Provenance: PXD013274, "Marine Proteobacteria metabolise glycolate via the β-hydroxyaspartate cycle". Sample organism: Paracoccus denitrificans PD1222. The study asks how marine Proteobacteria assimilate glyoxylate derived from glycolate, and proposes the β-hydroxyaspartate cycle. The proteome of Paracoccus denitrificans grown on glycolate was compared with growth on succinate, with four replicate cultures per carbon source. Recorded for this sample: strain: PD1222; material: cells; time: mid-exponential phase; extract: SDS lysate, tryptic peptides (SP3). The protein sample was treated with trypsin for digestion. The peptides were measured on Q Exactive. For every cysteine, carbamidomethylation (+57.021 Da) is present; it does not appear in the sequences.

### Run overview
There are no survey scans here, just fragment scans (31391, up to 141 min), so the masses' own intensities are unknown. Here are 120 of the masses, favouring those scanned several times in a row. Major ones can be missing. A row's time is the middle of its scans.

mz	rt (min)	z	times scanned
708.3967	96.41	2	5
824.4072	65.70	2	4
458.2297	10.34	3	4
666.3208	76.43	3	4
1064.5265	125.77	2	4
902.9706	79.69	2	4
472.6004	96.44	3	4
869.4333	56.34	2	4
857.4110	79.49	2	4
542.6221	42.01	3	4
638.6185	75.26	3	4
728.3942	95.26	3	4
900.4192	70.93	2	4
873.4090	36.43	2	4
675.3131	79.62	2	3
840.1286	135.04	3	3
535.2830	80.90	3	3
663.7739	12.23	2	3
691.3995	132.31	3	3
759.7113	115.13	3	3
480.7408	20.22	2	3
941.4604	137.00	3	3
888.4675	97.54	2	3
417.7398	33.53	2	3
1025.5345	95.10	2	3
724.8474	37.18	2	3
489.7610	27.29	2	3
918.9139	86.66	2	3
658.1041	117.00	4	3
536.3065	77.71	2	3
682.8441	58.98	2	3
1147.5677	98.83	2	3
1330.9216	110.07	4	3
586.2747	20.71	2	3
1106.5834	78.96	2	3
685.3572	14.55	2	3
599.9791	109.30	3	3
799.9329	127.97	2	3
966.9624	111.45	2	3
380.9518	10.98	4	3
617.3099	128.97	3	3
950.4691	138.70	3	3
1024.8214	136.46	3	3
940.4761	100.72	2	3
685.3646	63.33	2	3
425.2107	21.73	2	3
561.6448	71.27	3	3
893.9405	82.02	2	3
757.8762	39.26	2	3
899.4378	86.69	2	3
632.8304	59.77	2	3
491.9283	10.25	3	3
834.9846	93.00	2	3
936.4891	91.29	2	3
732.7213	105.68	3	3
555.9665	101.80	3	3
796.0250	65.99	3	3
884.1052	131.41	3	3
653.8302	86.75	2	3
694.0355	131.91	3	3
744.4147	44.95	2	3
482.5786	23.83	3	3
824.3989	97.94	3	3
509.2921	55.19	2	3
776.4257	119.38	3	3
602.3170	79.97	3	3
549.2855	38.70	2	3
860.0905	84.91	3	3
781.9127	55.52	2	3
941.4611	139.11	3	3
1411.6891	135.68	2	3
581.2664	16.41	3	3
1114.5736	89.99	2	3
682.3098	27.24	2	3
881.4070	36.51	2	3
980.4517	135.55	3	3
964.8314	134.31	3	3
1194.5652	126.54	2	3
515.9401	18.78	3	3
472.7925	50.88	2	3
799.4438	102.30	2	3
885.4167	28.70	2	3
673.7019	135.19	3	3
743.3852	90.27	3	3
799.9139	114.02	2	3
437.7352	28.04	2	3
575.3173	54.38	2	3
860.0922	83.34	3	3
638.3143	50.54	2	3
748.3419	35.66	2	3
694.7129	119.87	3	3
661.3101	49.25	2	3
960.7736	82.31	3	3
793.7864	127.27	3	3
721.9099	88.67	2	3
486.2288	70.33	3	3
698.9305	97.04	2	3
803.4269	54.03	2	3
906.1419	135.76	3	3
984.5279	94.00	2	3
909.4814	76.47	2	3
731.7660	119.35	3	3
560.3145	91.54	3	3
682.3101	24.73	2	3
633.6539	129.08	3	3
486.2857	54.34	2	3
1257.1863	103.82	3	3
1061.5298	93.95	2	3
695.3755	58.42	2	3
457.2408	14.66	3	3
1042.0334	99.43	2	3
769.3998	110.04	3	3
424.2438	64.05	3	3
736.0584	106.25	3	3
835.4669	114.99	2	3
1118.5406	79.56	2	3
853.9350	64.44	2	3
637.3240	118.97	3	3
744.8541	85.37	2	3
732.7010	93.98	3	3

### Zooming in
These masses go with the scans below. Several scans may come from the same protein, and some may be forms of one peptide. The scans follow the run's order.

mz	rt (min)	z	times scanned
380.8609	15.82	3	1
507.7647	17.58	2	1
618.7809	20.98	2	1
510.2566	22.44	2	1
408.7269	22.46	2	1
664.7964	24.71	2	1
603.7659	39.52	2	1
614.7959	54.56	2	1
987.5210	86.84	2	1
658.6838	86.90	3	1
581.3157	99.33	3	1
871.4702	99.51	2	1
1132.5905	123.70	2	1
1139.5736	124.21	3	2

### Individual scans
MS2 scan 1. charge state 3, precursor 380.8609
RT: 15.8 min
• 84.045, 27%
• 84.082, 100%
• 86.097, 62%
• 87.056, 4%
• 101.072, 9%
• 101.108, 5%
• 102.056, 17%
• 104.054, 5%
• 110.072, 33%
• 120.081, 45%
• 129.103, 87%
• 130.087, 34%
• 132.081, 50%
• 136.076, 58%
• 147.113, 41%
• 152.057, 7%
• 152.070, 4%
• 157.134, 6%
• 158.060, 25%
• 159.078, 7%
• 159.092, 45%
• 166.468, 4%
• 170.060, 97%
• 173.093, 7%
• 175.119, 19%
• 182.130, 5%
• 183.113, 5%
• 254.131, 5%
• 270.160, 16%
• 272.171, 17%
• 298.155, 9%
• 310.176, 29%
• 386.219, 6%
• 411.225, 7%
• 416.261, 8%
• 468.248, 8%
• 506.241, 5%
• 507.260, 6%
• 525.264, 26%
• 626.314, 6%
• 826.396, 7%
Best hit: WKAETGGTYK (secure)
Identified fragments:
84.045,E-H2O immonium
84.082,K-NH3 immonium
101.108,K immonium
102.056,E immonium
129.103,y1-H2O
130.087,y1-NH3
136.076,Y immonium
147.113,y1
159.092,W immonium
254.131,y5-H2O++
298.155,b2-NH3
310.176,y2
386.219,b3
411.225,y3
468.248,y4
507.260,y5-H2O
525.264,y5
626.314,y6
826.396,y8

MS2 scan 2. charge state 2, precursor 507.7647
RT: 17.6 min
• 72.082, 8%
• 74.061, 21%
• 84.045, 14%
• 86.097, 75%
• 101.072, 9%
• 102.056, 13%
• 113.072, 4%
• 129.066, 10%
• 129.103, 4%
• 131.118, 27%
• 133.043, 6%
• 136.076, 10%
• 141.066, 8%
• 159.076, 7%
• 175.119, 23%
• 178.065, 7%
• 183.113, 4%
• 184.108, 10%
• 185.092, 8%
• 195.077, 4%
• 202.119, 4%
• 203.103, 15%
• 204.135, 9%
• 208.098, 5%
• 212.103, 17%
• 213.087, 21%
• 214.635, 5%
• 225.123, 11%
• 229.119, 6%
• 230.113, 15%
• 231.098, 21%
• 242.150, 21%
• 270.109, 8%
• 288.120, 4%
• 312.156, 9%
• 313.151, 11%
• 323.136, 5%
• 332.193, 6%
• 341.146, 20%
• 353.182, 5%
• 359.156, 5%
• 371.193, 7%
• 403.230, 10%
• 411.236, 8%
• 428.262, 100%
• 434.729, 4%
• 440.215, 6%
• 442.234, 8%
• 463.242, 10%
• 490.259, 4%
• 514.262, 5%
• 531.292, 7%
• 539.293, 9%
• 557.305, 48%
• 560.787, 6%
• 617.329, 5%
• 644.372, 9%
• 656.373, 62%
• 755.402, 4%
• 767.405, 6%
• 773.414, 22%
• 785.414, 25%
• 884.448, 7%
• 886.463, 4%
Best hit: AGTEVEPGVR (secure)
Identified fragments:
72.082,V immonium
74.061,T immonium
84.045,E-H2O immonium
101.072,a2
102.056,E immonium
129.066,b2
141.066,int. GT-H2O
159.076,int. GT
175.119,y1
202.119,a3
203.103,int. TE-CO
212.103,b3-H2O
213.087,int. TE-H2O
229.119,int. EV
230.113,b3
231.098,int. TE
270.109,int. GTE-H2O
288.120,int. GTE
341.146,b4-H2O
359.156,b4
411.236,y4-NH3
428.262,y4
434.729,y8-H2O++
440.215,b5-H2O
463.242,y9-H2O++
539.293,y5-H2O
557.305,y5
656.373,y6
767.405,y7-H2O
785.414,y7
886.463,y8
Another precursor seems to contribute: LQELQAQGK, charge 2, m/z 507.78; its peaks: y2 204.135, b2 242.150, y3 332.193, b3 371.193, y4 403.230, y5 531.292, y6 644.372, y7 773.414

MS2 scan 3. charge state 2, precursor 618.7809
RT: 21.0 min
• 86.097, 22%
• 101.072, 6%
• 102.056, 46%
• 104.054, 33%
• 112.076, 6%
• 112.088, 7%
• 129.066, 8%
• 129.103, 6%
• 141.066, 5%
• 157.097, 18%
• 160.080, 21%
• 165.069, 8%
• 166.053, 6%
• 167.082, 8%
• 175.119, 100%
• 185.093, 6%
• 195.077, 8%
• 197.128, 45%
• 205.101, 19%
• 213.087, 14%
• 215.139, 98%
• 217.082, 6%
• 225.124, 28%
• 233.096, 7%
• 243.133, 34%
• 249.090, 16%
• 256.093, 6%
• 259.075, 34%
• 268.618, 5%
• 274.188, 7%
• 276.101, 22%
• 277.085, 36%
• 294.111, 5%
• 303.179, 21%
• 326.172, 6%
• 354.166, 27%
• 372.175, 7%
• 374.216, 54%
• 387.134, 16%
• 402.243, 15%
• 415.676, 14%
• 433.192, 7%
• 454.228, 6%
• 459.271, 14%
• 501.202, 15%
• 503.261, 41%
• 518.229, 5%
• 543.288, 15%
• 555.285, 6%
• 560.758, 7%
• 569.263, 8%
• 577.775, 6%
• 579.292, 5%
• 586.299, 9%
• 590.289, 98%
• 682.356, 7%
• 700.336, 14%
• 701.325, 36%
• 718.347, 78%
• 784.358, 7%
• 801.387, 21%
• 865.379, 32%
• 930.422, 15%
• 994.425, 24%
Best hit: ELEM(+15.99)QSEAQR (secure)
Identified fragments:
86.097,L/I immonium
101.072,Q immonium
102.056,a1
104.054,M immonium
112.088,R-NH3 immonium
175.119,y1
215.139,a2
217.082,int. SE
225.124,b2-H2O
243.133,b2
249.090,int. EM(+15.99)-CO
259.075,int. EM(+15.99)-H2O
276.101,int. M(+15.99)Q
277.085,int. EM(+15.99)
303.179,y2
354.166,b3-H2O
372.175,b3
374.216,y3
433.192,y7++
501.202,b4-H2O
503.261,y4
518.229,int. LEM(+15.99)Q
590.289,y5
700.336,y6-H2O
701.325,y6-NH3
718.347,y6
801.387,y7-CH4SO
865.379,y7
930.422,y8-CH4SO
994.425,y8

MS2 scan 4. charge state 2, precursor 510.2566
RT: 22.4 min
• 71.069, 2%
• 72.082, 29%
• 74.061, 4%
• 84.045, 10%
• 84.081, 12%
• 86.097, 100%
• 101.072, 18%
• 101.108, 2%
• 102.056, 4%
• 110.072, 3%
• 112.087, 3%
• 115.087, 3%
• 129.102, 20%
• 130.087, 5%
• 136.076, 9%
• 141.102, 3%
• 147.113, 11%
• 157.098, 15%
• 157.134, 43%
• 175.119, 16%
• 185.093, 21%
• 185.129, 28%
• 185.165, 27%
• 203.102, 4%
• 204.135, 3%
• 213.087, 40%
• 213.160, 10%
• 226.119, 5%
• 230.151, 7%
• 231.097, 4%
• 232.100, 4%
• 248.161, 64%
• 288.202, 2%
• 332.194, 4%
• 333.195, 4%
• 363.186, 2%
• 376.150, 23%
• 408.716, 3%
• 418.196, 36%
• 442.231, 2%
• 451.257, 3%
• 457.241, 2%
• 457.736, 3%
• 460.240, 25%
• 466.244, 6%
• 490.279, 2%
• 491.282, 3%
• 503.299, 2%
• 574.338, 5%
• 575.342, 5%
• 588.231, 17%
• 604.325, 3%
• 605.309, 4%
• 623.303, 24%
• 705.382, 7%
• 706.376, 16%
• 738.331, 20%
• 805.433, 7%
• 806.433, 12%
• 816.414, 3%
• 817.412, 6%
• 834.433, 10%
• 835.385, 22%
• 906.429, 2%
Best hit: IAPDYPDTK (secure)
Identified fragments:
74.061,T immonium
84.081,K-NH3 immonium
86.097,L/I immonium
101.108,K immonium
129.102,y1-H2O
130.087,y1-NH3
136.076,Y immonium
147.113,y1
157.134,a2
185.093,int. PD-CO
185.129,b2
213.087,int. PD
230.151,y2-H2O
248.161,y2
363.186,y3
376.150,int. PDY
418.196,y7++
442.231,y4-H2O
460.240,y4
588.231,int. PDYPD
623.303,y5
738.331,y6
835.385,y7
906.429,y8

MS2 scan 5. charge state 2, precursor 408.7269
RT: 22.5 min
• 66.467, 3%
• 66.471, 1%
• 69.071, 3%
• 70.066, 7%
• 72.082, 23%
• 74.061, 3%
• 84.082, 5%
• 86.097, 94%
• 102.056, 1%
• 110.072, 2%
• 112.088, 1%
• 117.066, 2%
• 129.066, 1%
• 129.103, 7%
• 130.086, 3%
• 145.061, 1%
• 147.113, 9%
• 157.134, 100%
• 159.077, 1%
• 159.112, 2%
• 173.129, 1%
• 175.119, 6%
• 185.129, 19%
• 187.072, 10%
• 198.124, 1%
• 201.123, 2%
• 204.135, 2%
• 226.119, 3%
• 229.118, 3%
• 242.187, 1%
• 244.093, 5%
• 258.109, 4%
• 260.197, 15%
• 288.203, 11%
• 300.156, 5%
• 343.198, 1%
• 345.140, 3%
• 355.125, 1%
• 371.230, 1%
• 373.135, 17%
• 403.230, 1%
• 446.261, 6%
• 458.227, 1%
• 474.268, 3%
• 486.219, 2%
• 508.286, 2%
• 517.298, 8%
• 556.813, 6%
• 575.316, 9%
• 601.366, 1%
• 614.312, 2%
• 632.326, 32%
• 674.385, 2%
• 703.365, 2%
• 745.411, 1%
Best hit: AIDAGEIK (secure)
Identified fragments:
84.082,K-NH3 immonium
86.097,L/I immonium
102.056,E immonium
129.066,int. AG
129.103,y1-H2O
130.086,y1-NH3
147.113,y1
157.134,a2
159.077,int. DA-CO
185.129,b2
187.072,int. DA
201.123,int. ID-CO
229.118,int. ID
242.187,y2-H2O
244.093,int. DAG
258.109,int. AGE
260.197,y2
300.156,b3
371.230,y3-H2O
373.135,int. DAGE
446.261,y4
517.298,y5
614.312,y6-H2O
632.326,y6
745.411,y7
Another precursor seems to contribute: GSVTADLR, charge 2, m/z 409.72; its peaks: b2 145.061, y1 175.119, y2 288.203, y3 403.230, y4 474.268, y5 575.316, y6 674.385

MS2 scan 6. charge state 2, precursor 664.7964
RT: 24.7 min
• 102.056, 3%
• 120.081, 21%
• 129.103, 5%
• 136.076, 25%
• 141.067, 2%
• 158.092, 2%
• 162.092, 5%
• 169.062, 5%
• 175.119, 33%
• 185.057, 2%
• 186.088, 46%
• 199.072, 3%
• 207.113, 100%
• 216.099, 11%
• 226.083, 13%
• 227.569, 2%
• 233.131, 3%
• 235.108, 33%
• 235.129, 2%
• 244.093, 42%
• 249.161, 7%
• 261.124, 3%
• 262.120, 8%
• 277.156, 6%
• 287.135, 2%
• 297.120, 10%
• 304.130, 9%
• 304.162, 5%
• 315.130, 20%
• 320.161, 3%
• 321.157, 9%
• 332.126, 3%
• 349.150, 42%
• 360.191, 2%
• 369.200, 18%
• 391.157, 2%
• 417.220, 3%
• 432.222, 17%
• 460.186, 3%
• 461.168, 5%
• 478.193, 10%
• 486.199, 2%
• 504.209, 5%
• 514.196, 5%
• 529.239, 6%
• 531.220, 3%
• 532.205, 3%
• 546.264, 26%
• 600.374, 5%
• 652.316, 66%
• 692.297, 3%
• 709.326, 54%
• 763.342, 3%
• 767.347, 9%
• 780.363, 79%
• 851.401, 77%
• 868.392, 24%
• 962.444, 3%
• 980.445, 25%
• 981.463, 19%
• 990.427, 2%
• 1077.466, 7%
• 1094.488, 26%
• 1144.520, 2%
Best hit: SFNEAAYNGAER (secure)
Identified fragments:
102.056,E immonium
120.081,F immonium
136.076,Y immonium
158.092,y1-NH3
175.119,y1
207.113,a2
216.099,int. NE-CO
226.083,int. NE-H2O
235.108,b2
244.093,int. NE
262.120,int. FN
287.135,y2-NH3
297.120,int. NEA-H2O
304.162,y2
315.130,int. NEA
321.157,a3
332.126,b3-NH3
349.150,b3
432.222,y4
460.186,b4-H2O
461.168,b4-NH3
478.193,b4
529.239,y5-NH3
531.220,b5-H2O
532.205,b5-NH3
546.264,y5
692.297,y6-NH3
709.326,y6
763.342,y7-NH3
780.363,y7
851.401,y8
980.445,y9
1077.466,y10-NH3
1094.488,y10
Another precursor seems to contribute: ANYLTDPADGHR, charge 2, m/z 665.31; its peaks: b2 186.088, y3 369.200, y6 652.316, y7 767.347, y8 868.392

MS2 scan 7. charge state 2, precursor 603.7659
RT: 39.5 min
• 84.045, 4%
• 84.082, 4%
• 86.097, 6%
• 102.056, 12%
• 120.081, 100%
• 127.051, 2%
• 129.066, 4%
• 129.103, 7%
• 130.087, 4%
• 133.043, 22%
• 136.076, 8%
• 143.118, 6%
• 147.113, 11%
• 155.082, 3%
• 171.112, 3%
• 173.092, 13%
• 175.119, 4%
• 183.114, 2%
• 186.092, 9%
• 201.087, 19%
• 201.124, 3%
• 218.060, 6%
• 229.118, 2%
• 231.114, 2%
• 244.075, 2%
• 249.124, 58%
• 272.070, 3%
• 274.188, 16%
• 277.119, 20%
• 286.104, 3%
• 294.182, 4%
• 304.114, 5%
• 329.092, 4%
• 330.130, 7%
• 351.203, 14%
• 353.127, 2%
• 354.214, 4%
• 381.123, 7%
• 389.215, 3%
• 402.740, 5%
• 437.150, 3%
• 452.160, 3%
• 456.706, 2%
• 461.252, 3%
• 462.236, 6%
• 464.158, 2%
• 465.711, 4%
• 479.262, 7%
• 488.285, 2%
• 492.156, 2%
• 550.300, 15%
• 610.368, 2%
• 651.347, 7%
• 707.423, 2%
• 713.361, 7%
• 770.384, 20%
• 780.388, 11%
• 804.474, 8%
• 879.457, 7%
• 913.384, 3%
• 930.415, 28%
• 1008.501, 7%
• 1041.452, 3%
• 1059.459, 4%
Best hit: FECGYAQGFK (secure)
Identified fragments:
84.045,E-H2O immonium
84.082,K-NH3 immonium
102.056,E immonium
120.081,F immonium
129.103,y1-H2O
130.087,y1-NH3
133.043,C(cam) immonium
136.076,Y immonium
147.113,y1
218.060,int. CG
249.124,a2
277.119,b2
294.182,y2
351.203,y3
381.123,int. CGY
437.150,b3
452.160,int. CGYA
461.252,y4-H2O
462.236,y4-NH3
465.711,y8++
479.262,y4
550.300,y5
713.361,y6
770.384,y7
913.384,y8-NH3
930.415,y8
1041.452,y9-H2O
1059.459,y9
Another precursor seems to contribute: STDVPPPIPAGR, charge 2, m/z 603.83; its peaks: y1 175.119, b3 304.114, y6 610.368, y7 707.423, y8 804.474

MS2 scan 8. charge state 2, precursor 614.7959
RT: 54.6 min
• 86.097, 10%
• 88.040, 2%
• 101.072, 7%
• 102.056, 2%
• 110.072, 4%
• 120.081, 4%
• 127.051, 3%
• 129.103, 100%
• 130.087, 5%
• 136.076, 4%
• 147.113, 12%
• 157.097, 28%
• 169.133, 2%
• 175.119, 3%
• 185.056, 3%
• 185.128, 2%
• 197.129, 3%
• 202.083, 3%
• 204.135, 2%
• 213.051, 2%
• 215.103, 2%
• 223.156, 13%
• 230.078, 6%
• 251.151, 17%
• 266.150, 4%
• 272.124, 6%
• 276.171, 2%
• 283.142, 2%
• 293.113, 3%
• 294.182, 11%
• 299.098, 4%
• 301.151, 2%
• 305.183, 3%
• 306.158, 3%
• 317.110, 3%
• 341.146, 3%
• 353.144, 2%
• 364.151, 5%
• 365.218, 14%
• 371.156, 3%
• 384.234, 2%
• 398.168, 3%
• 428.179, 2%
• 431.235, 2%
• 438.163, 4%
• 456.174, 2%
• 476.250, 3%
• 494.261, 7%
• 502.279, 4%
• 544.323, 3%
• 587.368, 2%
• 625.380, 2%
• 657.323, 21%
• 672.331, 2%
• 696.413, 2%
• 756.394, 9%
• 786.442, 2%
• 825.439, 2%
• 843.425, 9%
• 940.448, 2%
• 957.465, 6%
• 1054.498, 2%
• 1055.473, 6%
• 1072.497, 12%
Best hit: GVDNSVYEAFK (secure)
Identified fragments:
88.040,D immonium
102.056,E immonium
120.081,F immonium
129.103,a2
130.087,y1-NH3
136.076,Y immonium
147.113,y1
157.097,b2
202.083,int. NS
215.103,int. VD
230.078,int. DN
272.124,b3
276.171,y2-H2O
283.142,int. NSV-H2O
293.113,int. YE
294.182,y2
299.098,int. DNS-H2O
301.151,int. NSV
317.110,int. DNS
364.151,int. YEA
365.218,y3
456.174,b5-NH3
476.250,y4-H2O
494.261,y4
657.323,y5
756.394,y6
843.425,y7
940.448,y8-NH3
957.465,y8
1055.473,y9-NH3
1072.497,y9

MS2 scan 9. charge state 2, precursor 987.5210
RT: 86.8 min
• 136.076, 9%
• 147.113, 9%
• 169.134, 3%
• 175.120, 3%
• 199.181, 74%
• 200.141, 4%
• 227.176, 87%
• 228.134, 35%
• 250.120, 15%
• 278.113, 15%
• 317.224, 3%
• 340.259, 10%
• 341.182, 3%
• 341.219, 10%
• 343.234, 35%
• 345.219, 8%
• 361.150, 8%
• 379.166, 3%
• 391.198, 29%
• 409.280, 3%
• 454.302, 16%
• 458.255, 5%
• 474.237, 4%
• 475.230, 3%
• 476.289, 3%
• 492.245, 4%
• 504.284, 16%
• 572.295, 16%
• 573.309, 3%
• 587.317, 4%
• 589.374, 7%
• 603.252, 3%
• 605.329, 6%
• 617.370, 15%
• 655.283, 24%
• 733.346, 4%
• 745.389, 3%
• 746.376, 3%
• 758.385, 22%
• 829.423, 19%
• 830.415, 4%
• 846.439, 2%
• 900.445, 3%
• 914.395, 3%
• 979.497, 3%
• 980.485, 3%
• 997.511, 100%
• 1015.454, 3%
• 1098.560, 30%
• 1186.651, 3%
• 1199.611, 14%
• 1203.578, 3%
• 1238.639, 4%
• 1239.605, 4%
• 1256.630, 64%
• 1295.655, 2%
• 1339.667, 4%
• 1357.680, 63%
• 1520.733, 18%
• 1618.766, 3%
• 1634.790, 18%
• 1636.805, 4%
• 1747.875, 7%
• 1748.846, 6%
Best hit: LIINYTGTTPAAWNDPVK (secure)
Identified fragments:
136.076,Y immonium
147.113,y1
199.181,a2
200.141,int. IN-CO
227.176,b2
228.134,int. IN
250.120,int. NY-CO
278.113,int. NY
340.259,b3
341.182,int. TPAA
341.219,int. IIN
343.234,y3
391.198,int. INY
454.302,b4
458.255,y4
492.245,int. INYT
504.284,int. IINY
589.374,a5
617.370,b5
655.283,int. PAAWND
758.385,y6
829.423,y7
900.445,y8
979.497,y9-H2O
980.485,y9-NH3
997.511,y9
1098.560,y10
1199.611,y11
1239.605,y12-NH3
1256.630,y12
1339.667,y13-H2O
1357.680,y13
1520.733,y14
1634.790,y15
1747.875,y16

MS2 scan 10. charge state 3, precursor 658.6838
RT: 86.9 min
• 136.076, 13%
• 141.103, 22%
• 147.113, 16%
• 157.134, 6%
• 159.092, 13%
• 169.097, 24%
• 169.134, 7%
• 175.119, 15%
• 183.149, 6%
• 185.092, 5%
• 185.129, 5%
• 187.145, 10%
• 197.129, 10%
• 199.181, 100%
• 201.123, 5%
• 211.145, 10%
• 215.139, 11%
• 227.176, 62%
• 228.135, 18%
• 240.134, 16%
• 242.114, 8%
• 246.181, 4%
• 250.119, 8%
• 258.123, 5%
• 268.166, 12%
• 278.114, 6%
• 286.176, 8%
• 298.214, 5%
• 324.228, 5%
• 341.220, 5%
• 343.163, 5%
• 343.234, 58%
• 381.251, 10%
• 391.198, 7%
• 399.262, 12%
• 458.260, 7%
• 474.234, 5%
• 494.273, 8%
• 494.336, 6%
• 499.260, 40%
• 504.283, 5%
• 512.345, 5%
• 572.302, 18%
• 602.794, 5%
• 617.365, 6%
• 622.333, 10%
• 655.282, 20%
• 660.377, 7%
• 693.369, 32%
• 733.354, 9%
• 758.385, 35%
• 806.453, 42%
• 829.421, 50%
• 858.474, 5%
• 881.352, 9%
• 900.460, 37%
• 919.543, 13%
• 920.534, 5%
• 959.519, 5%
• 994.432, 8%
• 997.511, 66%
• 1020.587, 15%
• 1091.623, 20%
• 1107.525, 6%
Same neutral mass as scan 9, in a different charge state and at about the same time. Shared peaks include scan 9's b5, y1, y3, y4, y6, y7, y8 and y9.
Best hit: LIINYTGTTPAAWNDPVK (secure)
Identified fragments:
136.076,Y immonium
141.103,int. PA-CO
147.113,y1
159.092,W immonium
169.097,int. PA
169.134,int. PV-CO
197.129,int. PV
199.181,a2
227.176,b2
228.135,int. IN
240.134,int. PAA
246.181,y2
250.119,int. NY-CO
258.123,int. AW
278.114,int. NY
341.220,int. IIN
343.234,y3
391.198,int. INY
458.260,y4
499.260,y9++
504.283,int. IINY
572.302,y5
617.365,b5
655.282,int. PAAWND
758.385,y6
829.421,y7
858.474,b8-H2O
900.460,y8
959.519,b9-H2O
997.511,y9

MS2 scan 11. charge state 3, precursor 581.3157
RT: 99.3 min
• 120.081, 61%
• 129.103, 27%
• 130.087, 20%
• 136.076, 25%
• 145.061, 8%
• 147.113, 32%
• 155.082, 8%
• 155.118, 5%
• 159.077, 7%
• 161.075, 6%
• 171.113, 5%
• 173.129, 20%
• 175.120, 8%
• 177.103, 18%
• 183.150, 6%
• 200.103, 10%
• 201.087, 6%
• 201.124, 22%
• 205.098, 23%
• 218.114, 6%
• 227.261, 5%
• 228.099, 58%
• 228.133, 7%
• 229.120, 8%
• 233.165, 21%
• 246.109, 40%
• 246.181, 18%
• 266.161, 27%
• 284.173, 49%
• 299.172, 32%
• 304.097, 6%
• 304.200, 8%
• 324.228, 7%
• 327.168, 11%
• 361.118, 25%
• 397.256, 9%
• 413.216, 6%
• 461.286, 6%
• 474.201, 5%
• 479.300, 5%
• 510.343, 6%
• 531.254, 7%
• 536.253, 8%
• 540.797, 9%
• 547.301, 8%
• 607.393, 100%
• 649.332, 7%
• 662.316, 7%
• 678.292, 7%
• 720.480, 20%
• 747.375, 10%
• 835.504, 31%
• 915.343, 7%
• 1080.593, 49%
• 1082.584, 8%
Best hit: SGTVGFIGGMDIPLIHK (secure)
Identified fragments:
120.081,F immonium
129.103,y1-H2O
130.087,y1-NH3
145.061,b2
147.113,y1
159.077,int. GT
171.113,int. IG
173.129,int. TV-CO
177.103,int. GF-CO
201.124,int. TV
205.098,int. GF
218.114,a3
228.099,b3-H2O
228.133,int. IGG
229.120,int. DI
246.109,b3
266.161,y2-H2O
284.173,y2
304.097,int. GMD
304.200,y5++
324.228,int. IPL
327.168,b4-H2O
361.118,int. GGMD
397.256,y3
461.286,int. PLIH
510.343,y4
531.254,b6-H2O
540.797,y10++
607.393,y5
720.480,y6
835.504,y7
1080.593,y10

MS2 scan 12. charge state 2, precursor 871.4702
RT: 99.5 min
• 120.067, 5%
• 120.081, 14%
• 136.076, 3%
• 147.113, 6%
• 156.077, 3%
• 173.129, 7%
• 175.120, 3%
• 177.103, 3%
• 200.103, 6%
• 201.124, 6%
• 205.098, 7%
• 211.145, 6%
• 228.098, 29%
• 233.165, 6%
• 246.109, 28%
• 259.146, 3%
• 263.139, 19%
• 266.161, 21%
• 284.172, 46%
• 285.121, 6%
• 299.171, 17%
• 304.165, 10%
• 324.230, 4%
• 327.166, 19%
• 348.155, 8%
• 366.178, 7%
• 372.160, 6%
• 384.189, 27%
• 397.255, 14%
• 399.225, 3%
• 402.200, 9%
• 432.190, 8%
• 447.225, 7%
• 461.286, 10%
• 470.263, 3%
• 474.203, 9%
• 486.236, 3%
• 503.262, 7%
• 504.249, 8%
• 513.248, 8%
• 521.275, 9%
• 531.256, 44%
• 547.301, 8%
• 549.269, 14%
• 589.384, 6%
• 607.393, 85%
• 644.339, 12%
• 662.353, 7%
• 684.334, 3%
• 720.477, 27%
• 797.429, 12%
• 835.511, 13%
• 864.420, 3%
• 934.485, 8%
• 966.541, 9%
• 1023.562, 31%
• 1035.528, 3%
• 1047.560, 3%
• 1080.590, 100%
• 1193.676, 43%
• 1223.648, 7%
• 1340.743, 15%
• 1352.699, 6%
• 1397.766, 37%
Same neutral mass as scan 11, in a different charge state and at about the same time. Recurring here: scan 11's b3, y1, y2, y3, y5, y6, y7 and y10.
Best hit: SGTVGFIGGMDIPLIHK (secure)
Identified fragments:
120.081,F immonium
147.113,y1
173.129,int. TV-CO
177.103,int. GF-CO
201.124,int. TV
205.098,int. GF
211.145,int. IP
228.098,b3-H2O
246.109,b3
266.161,y2-H2O
284.172,y2
304.165,int. VGF
324.230,int. IPL
327.166,b4-H2O
384.189,b5-H2O
397.255,y3
402.200,b5
461.286,int. PLIH
521.275,a6
531.256,b6-H2O
549.269,b6
607.393,y5
644.339,b7-H2O
662.353,b7
720.477,y6
835.511,y7
966.541,y8
1023.562,y9
1080.590,y10
1193.676,y11
1340.743,y12
1397.766,y13

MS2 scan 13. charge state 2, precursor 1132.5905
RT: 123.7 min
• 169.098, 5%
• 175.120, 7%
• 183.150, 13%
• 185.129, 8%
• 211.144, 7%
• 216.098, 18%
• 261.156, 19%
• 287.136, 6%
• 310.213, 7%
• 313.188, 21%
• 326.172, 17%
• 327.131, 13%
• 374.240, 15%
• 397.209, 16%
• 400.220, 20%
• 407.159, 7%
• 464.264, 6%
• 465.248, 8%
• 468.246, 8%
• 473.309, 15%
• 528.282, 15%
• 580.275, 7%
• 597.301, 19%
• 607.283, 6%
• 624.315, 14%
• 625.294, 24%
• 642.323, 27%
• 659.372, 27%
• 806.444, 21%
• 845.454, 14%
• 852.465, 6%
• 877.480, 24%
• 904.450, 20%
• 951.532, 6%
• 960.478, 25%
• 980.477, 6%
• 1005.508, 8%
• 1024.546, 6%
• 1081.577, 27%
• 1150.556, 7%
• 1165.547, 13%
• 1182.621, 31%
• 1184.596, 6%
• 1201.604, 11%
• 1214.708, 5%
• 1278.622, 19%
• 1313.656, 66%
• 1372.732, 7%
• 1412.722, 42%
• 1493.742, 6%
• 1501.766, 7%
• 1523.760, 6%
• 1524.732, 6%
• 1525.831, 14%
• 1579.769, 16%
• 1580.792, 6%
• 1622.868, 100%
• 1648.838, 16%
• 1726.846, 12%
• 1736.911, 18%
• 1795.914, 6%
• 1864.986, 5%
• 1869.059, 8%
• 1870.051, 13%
Best hit: LAQSGANPIVMTGFAFGEVLNK (secure)
Identified fragments:
183.150,int. PI-CO
185.129,b2
211.144,int. PI
216.098,int. QS
261.156,y2
287.136,int. AQS
310.213,int. PIV
313.188,b3
374.240,y3
400.220,b4
473.309,y4
528.282,b6
624.315,b7-H2O
625.294,b7-NH3
642.323,b7
659.372,y6
806.444,y7
852.465,b9
877.480,y8
951.532,b10
1024.546,y9
1081.577,y10
1182.621,y11
1313.656,y12
1412.722,y13
1525.831,y14
1622.868,y15
1736.911,y16
1864.986,y18

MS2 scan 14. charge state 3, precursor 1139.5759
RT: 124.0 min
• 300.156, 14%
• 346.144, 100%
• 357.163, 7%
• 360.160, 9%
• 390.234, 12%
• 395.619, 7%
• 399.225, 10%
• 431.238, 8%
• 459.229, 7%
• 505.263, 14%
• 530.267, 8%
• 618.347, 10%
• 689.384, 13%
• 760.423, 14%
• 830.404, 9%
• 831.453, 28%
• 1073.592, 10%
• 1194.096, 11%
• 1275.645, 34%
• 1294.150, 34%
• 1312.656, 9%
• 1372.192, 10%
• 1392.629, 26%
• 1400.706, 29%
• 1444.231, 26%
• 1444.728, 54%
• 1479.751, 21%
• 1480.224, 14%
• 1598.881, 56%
Best hit: VMDLASGGVSLAMDDNNKPLISDEIAAAIDTAAK (probable)
Identified fragments:
300.156,int. DLA
346.144,b3
360.160,int. MDL
390.234,y4
459.229,b4
505.263,y5
530.267,b5
618.347,y6
689.384,y7
760.423,y8
830.404,b9
831.453,y9
1073.592,y11
1194.096,y23++
1275.645,y13
1294.150,y25++
1372.192,y27++
1400.706,y28++
1444.231,y29++
1444.728,y29++ M+1
1479.751,y30++
1598.881,y16

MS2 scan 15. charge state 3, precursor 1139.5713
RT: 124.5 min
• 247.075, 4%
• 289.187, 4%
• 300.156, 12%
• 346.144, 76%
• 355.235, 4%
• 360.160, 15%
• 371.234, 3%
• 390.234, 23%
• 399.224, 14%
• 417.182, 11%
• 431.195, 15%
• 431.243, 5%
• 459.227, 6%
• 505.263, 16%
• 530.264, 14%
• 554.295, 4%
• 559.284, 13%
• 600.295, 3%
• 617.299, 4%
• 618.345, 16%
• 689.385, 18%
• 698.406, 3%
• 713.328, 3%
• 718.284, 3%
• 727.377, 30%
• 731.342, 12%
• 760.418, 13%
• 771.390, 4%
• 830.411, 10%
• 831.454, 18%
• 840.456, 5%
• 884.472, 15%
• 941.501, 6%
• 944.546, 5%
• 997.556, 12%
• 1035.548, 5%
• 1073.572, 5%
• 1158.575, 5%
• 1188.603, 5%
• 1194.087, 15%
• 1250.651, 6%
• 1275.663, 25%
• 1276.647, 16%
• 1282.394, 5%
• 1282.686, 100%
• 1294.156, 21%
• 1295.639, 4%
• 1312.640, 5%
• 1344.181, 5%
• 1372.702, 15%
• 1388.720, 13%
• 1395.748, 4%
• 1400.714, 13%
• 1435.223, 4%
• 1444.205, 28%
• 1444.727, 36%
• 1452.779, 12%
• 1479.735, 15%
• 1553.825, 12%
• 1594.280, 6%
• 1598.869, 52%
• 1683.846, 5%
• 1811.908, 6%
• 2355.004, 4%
Same precursor as scan 14. Recurring here: that scan's y11, y13, y16, y23++, y25++, y28++, y29++ and y30++.
Best hit: VMDLASGGVSLAMDDNNKPLISDEIAAAIDTAAK (secure)
Identified fragments:
247.075,int. MD
289.187,y3
300.156,int. DLA
346.144,b3
360.160,int. MDL
390.234,y4
431.195,int. MDLA
459.227,b4
505.263,y5
530.264,b5
617.299,b6
618.345,y6
689.385,y7
713.328,b8-H2O
731.342,b8
760.418,y8
830.411,b9
831.454,y9
944.546,y10
1035.548,y20++
1073.572,y11
1158.575,y22++
1188.603,y12
1194.087,y23++
1250.651,y24++
1275.663,y13
1294.156,y25++
1388.720,y14
1400.714,y28++
1435.223,y29-H2O++
1444.205,y29++
1479.735,y30++
1598.869,y16
Another precursor seems to contribute: IAGLLEETGIPLMTLPAPGETR, charge 2, m/z 1140.12; its peaks: b4 355.235, y5 559.284, y7 727.377, y8 840.456, b9 884.472, y9 941.501, b10 997.556, y12 1282.686

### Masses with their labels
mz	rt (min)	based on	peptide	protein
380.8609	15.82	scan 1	WKAETGGTYK	Nucleoside-binding protein (A1AZE6)
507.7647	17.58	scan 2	AGTEVEPGVR	Nucleoside-binding protein (A1AZE6)
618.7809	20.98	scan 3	ELEM(+15.99)QSEAQR	Nucleoside-binding protein (A1AZE6)
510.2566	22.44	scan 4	IAPDYPDTK	Nucleoside-binding protein (A1AZE6)
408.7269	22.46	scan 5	AIDAGEIK	Nucleoside-binding protein (A1AZE6)
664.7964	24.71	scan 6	SFNEAAYNGAER	Nucleoside-binding protein (A1AZE6)
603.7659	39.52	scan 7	FECGYAQGFK	Nucleoside-binding protein (A1AZE6)
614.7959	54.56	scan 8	GVDNSVYEAFK	Nucleoside-binding protein (A1AZE6)
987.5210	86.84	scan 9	LIINYTGTTPAAWNDPVK	Nucleoside-binding protein (A1AZE6)
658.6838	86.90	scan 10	LIINYTGTTPAAWNDPVK	Nucleoside-binding protein (A1AZE6)
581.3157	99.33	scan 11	SGTVGFIGGMDIPLIHK	Nucleoside-binding protein (A1AZE6)
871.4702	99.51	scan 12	SGTVGFIGGMDIPLIHK	Nucleoside-binding protein (A1AZE6)
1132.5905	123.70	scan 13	LAQSGANPIVMTGFAFGEVLNK	Nucleoside-binding protein (A1AZE6)
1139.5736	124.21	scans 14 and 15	VMDLASGGVSLAMDDNNKPLISDEIAAAIDTAAK	Nucleoside-binding protein (A1AZE6)

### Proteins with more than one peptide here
- Scans 1, 2, 3, 4, 5, 6, 7, 8, 9, 10, 11, 12, 13, 14 and 15: 12 peptides of Nucleoside-binding protein (Pden_0528, A1AZE6). These scans cover residues 37-68, 75-105, 142-168, 176-193 and 253-315 of its 328 residues.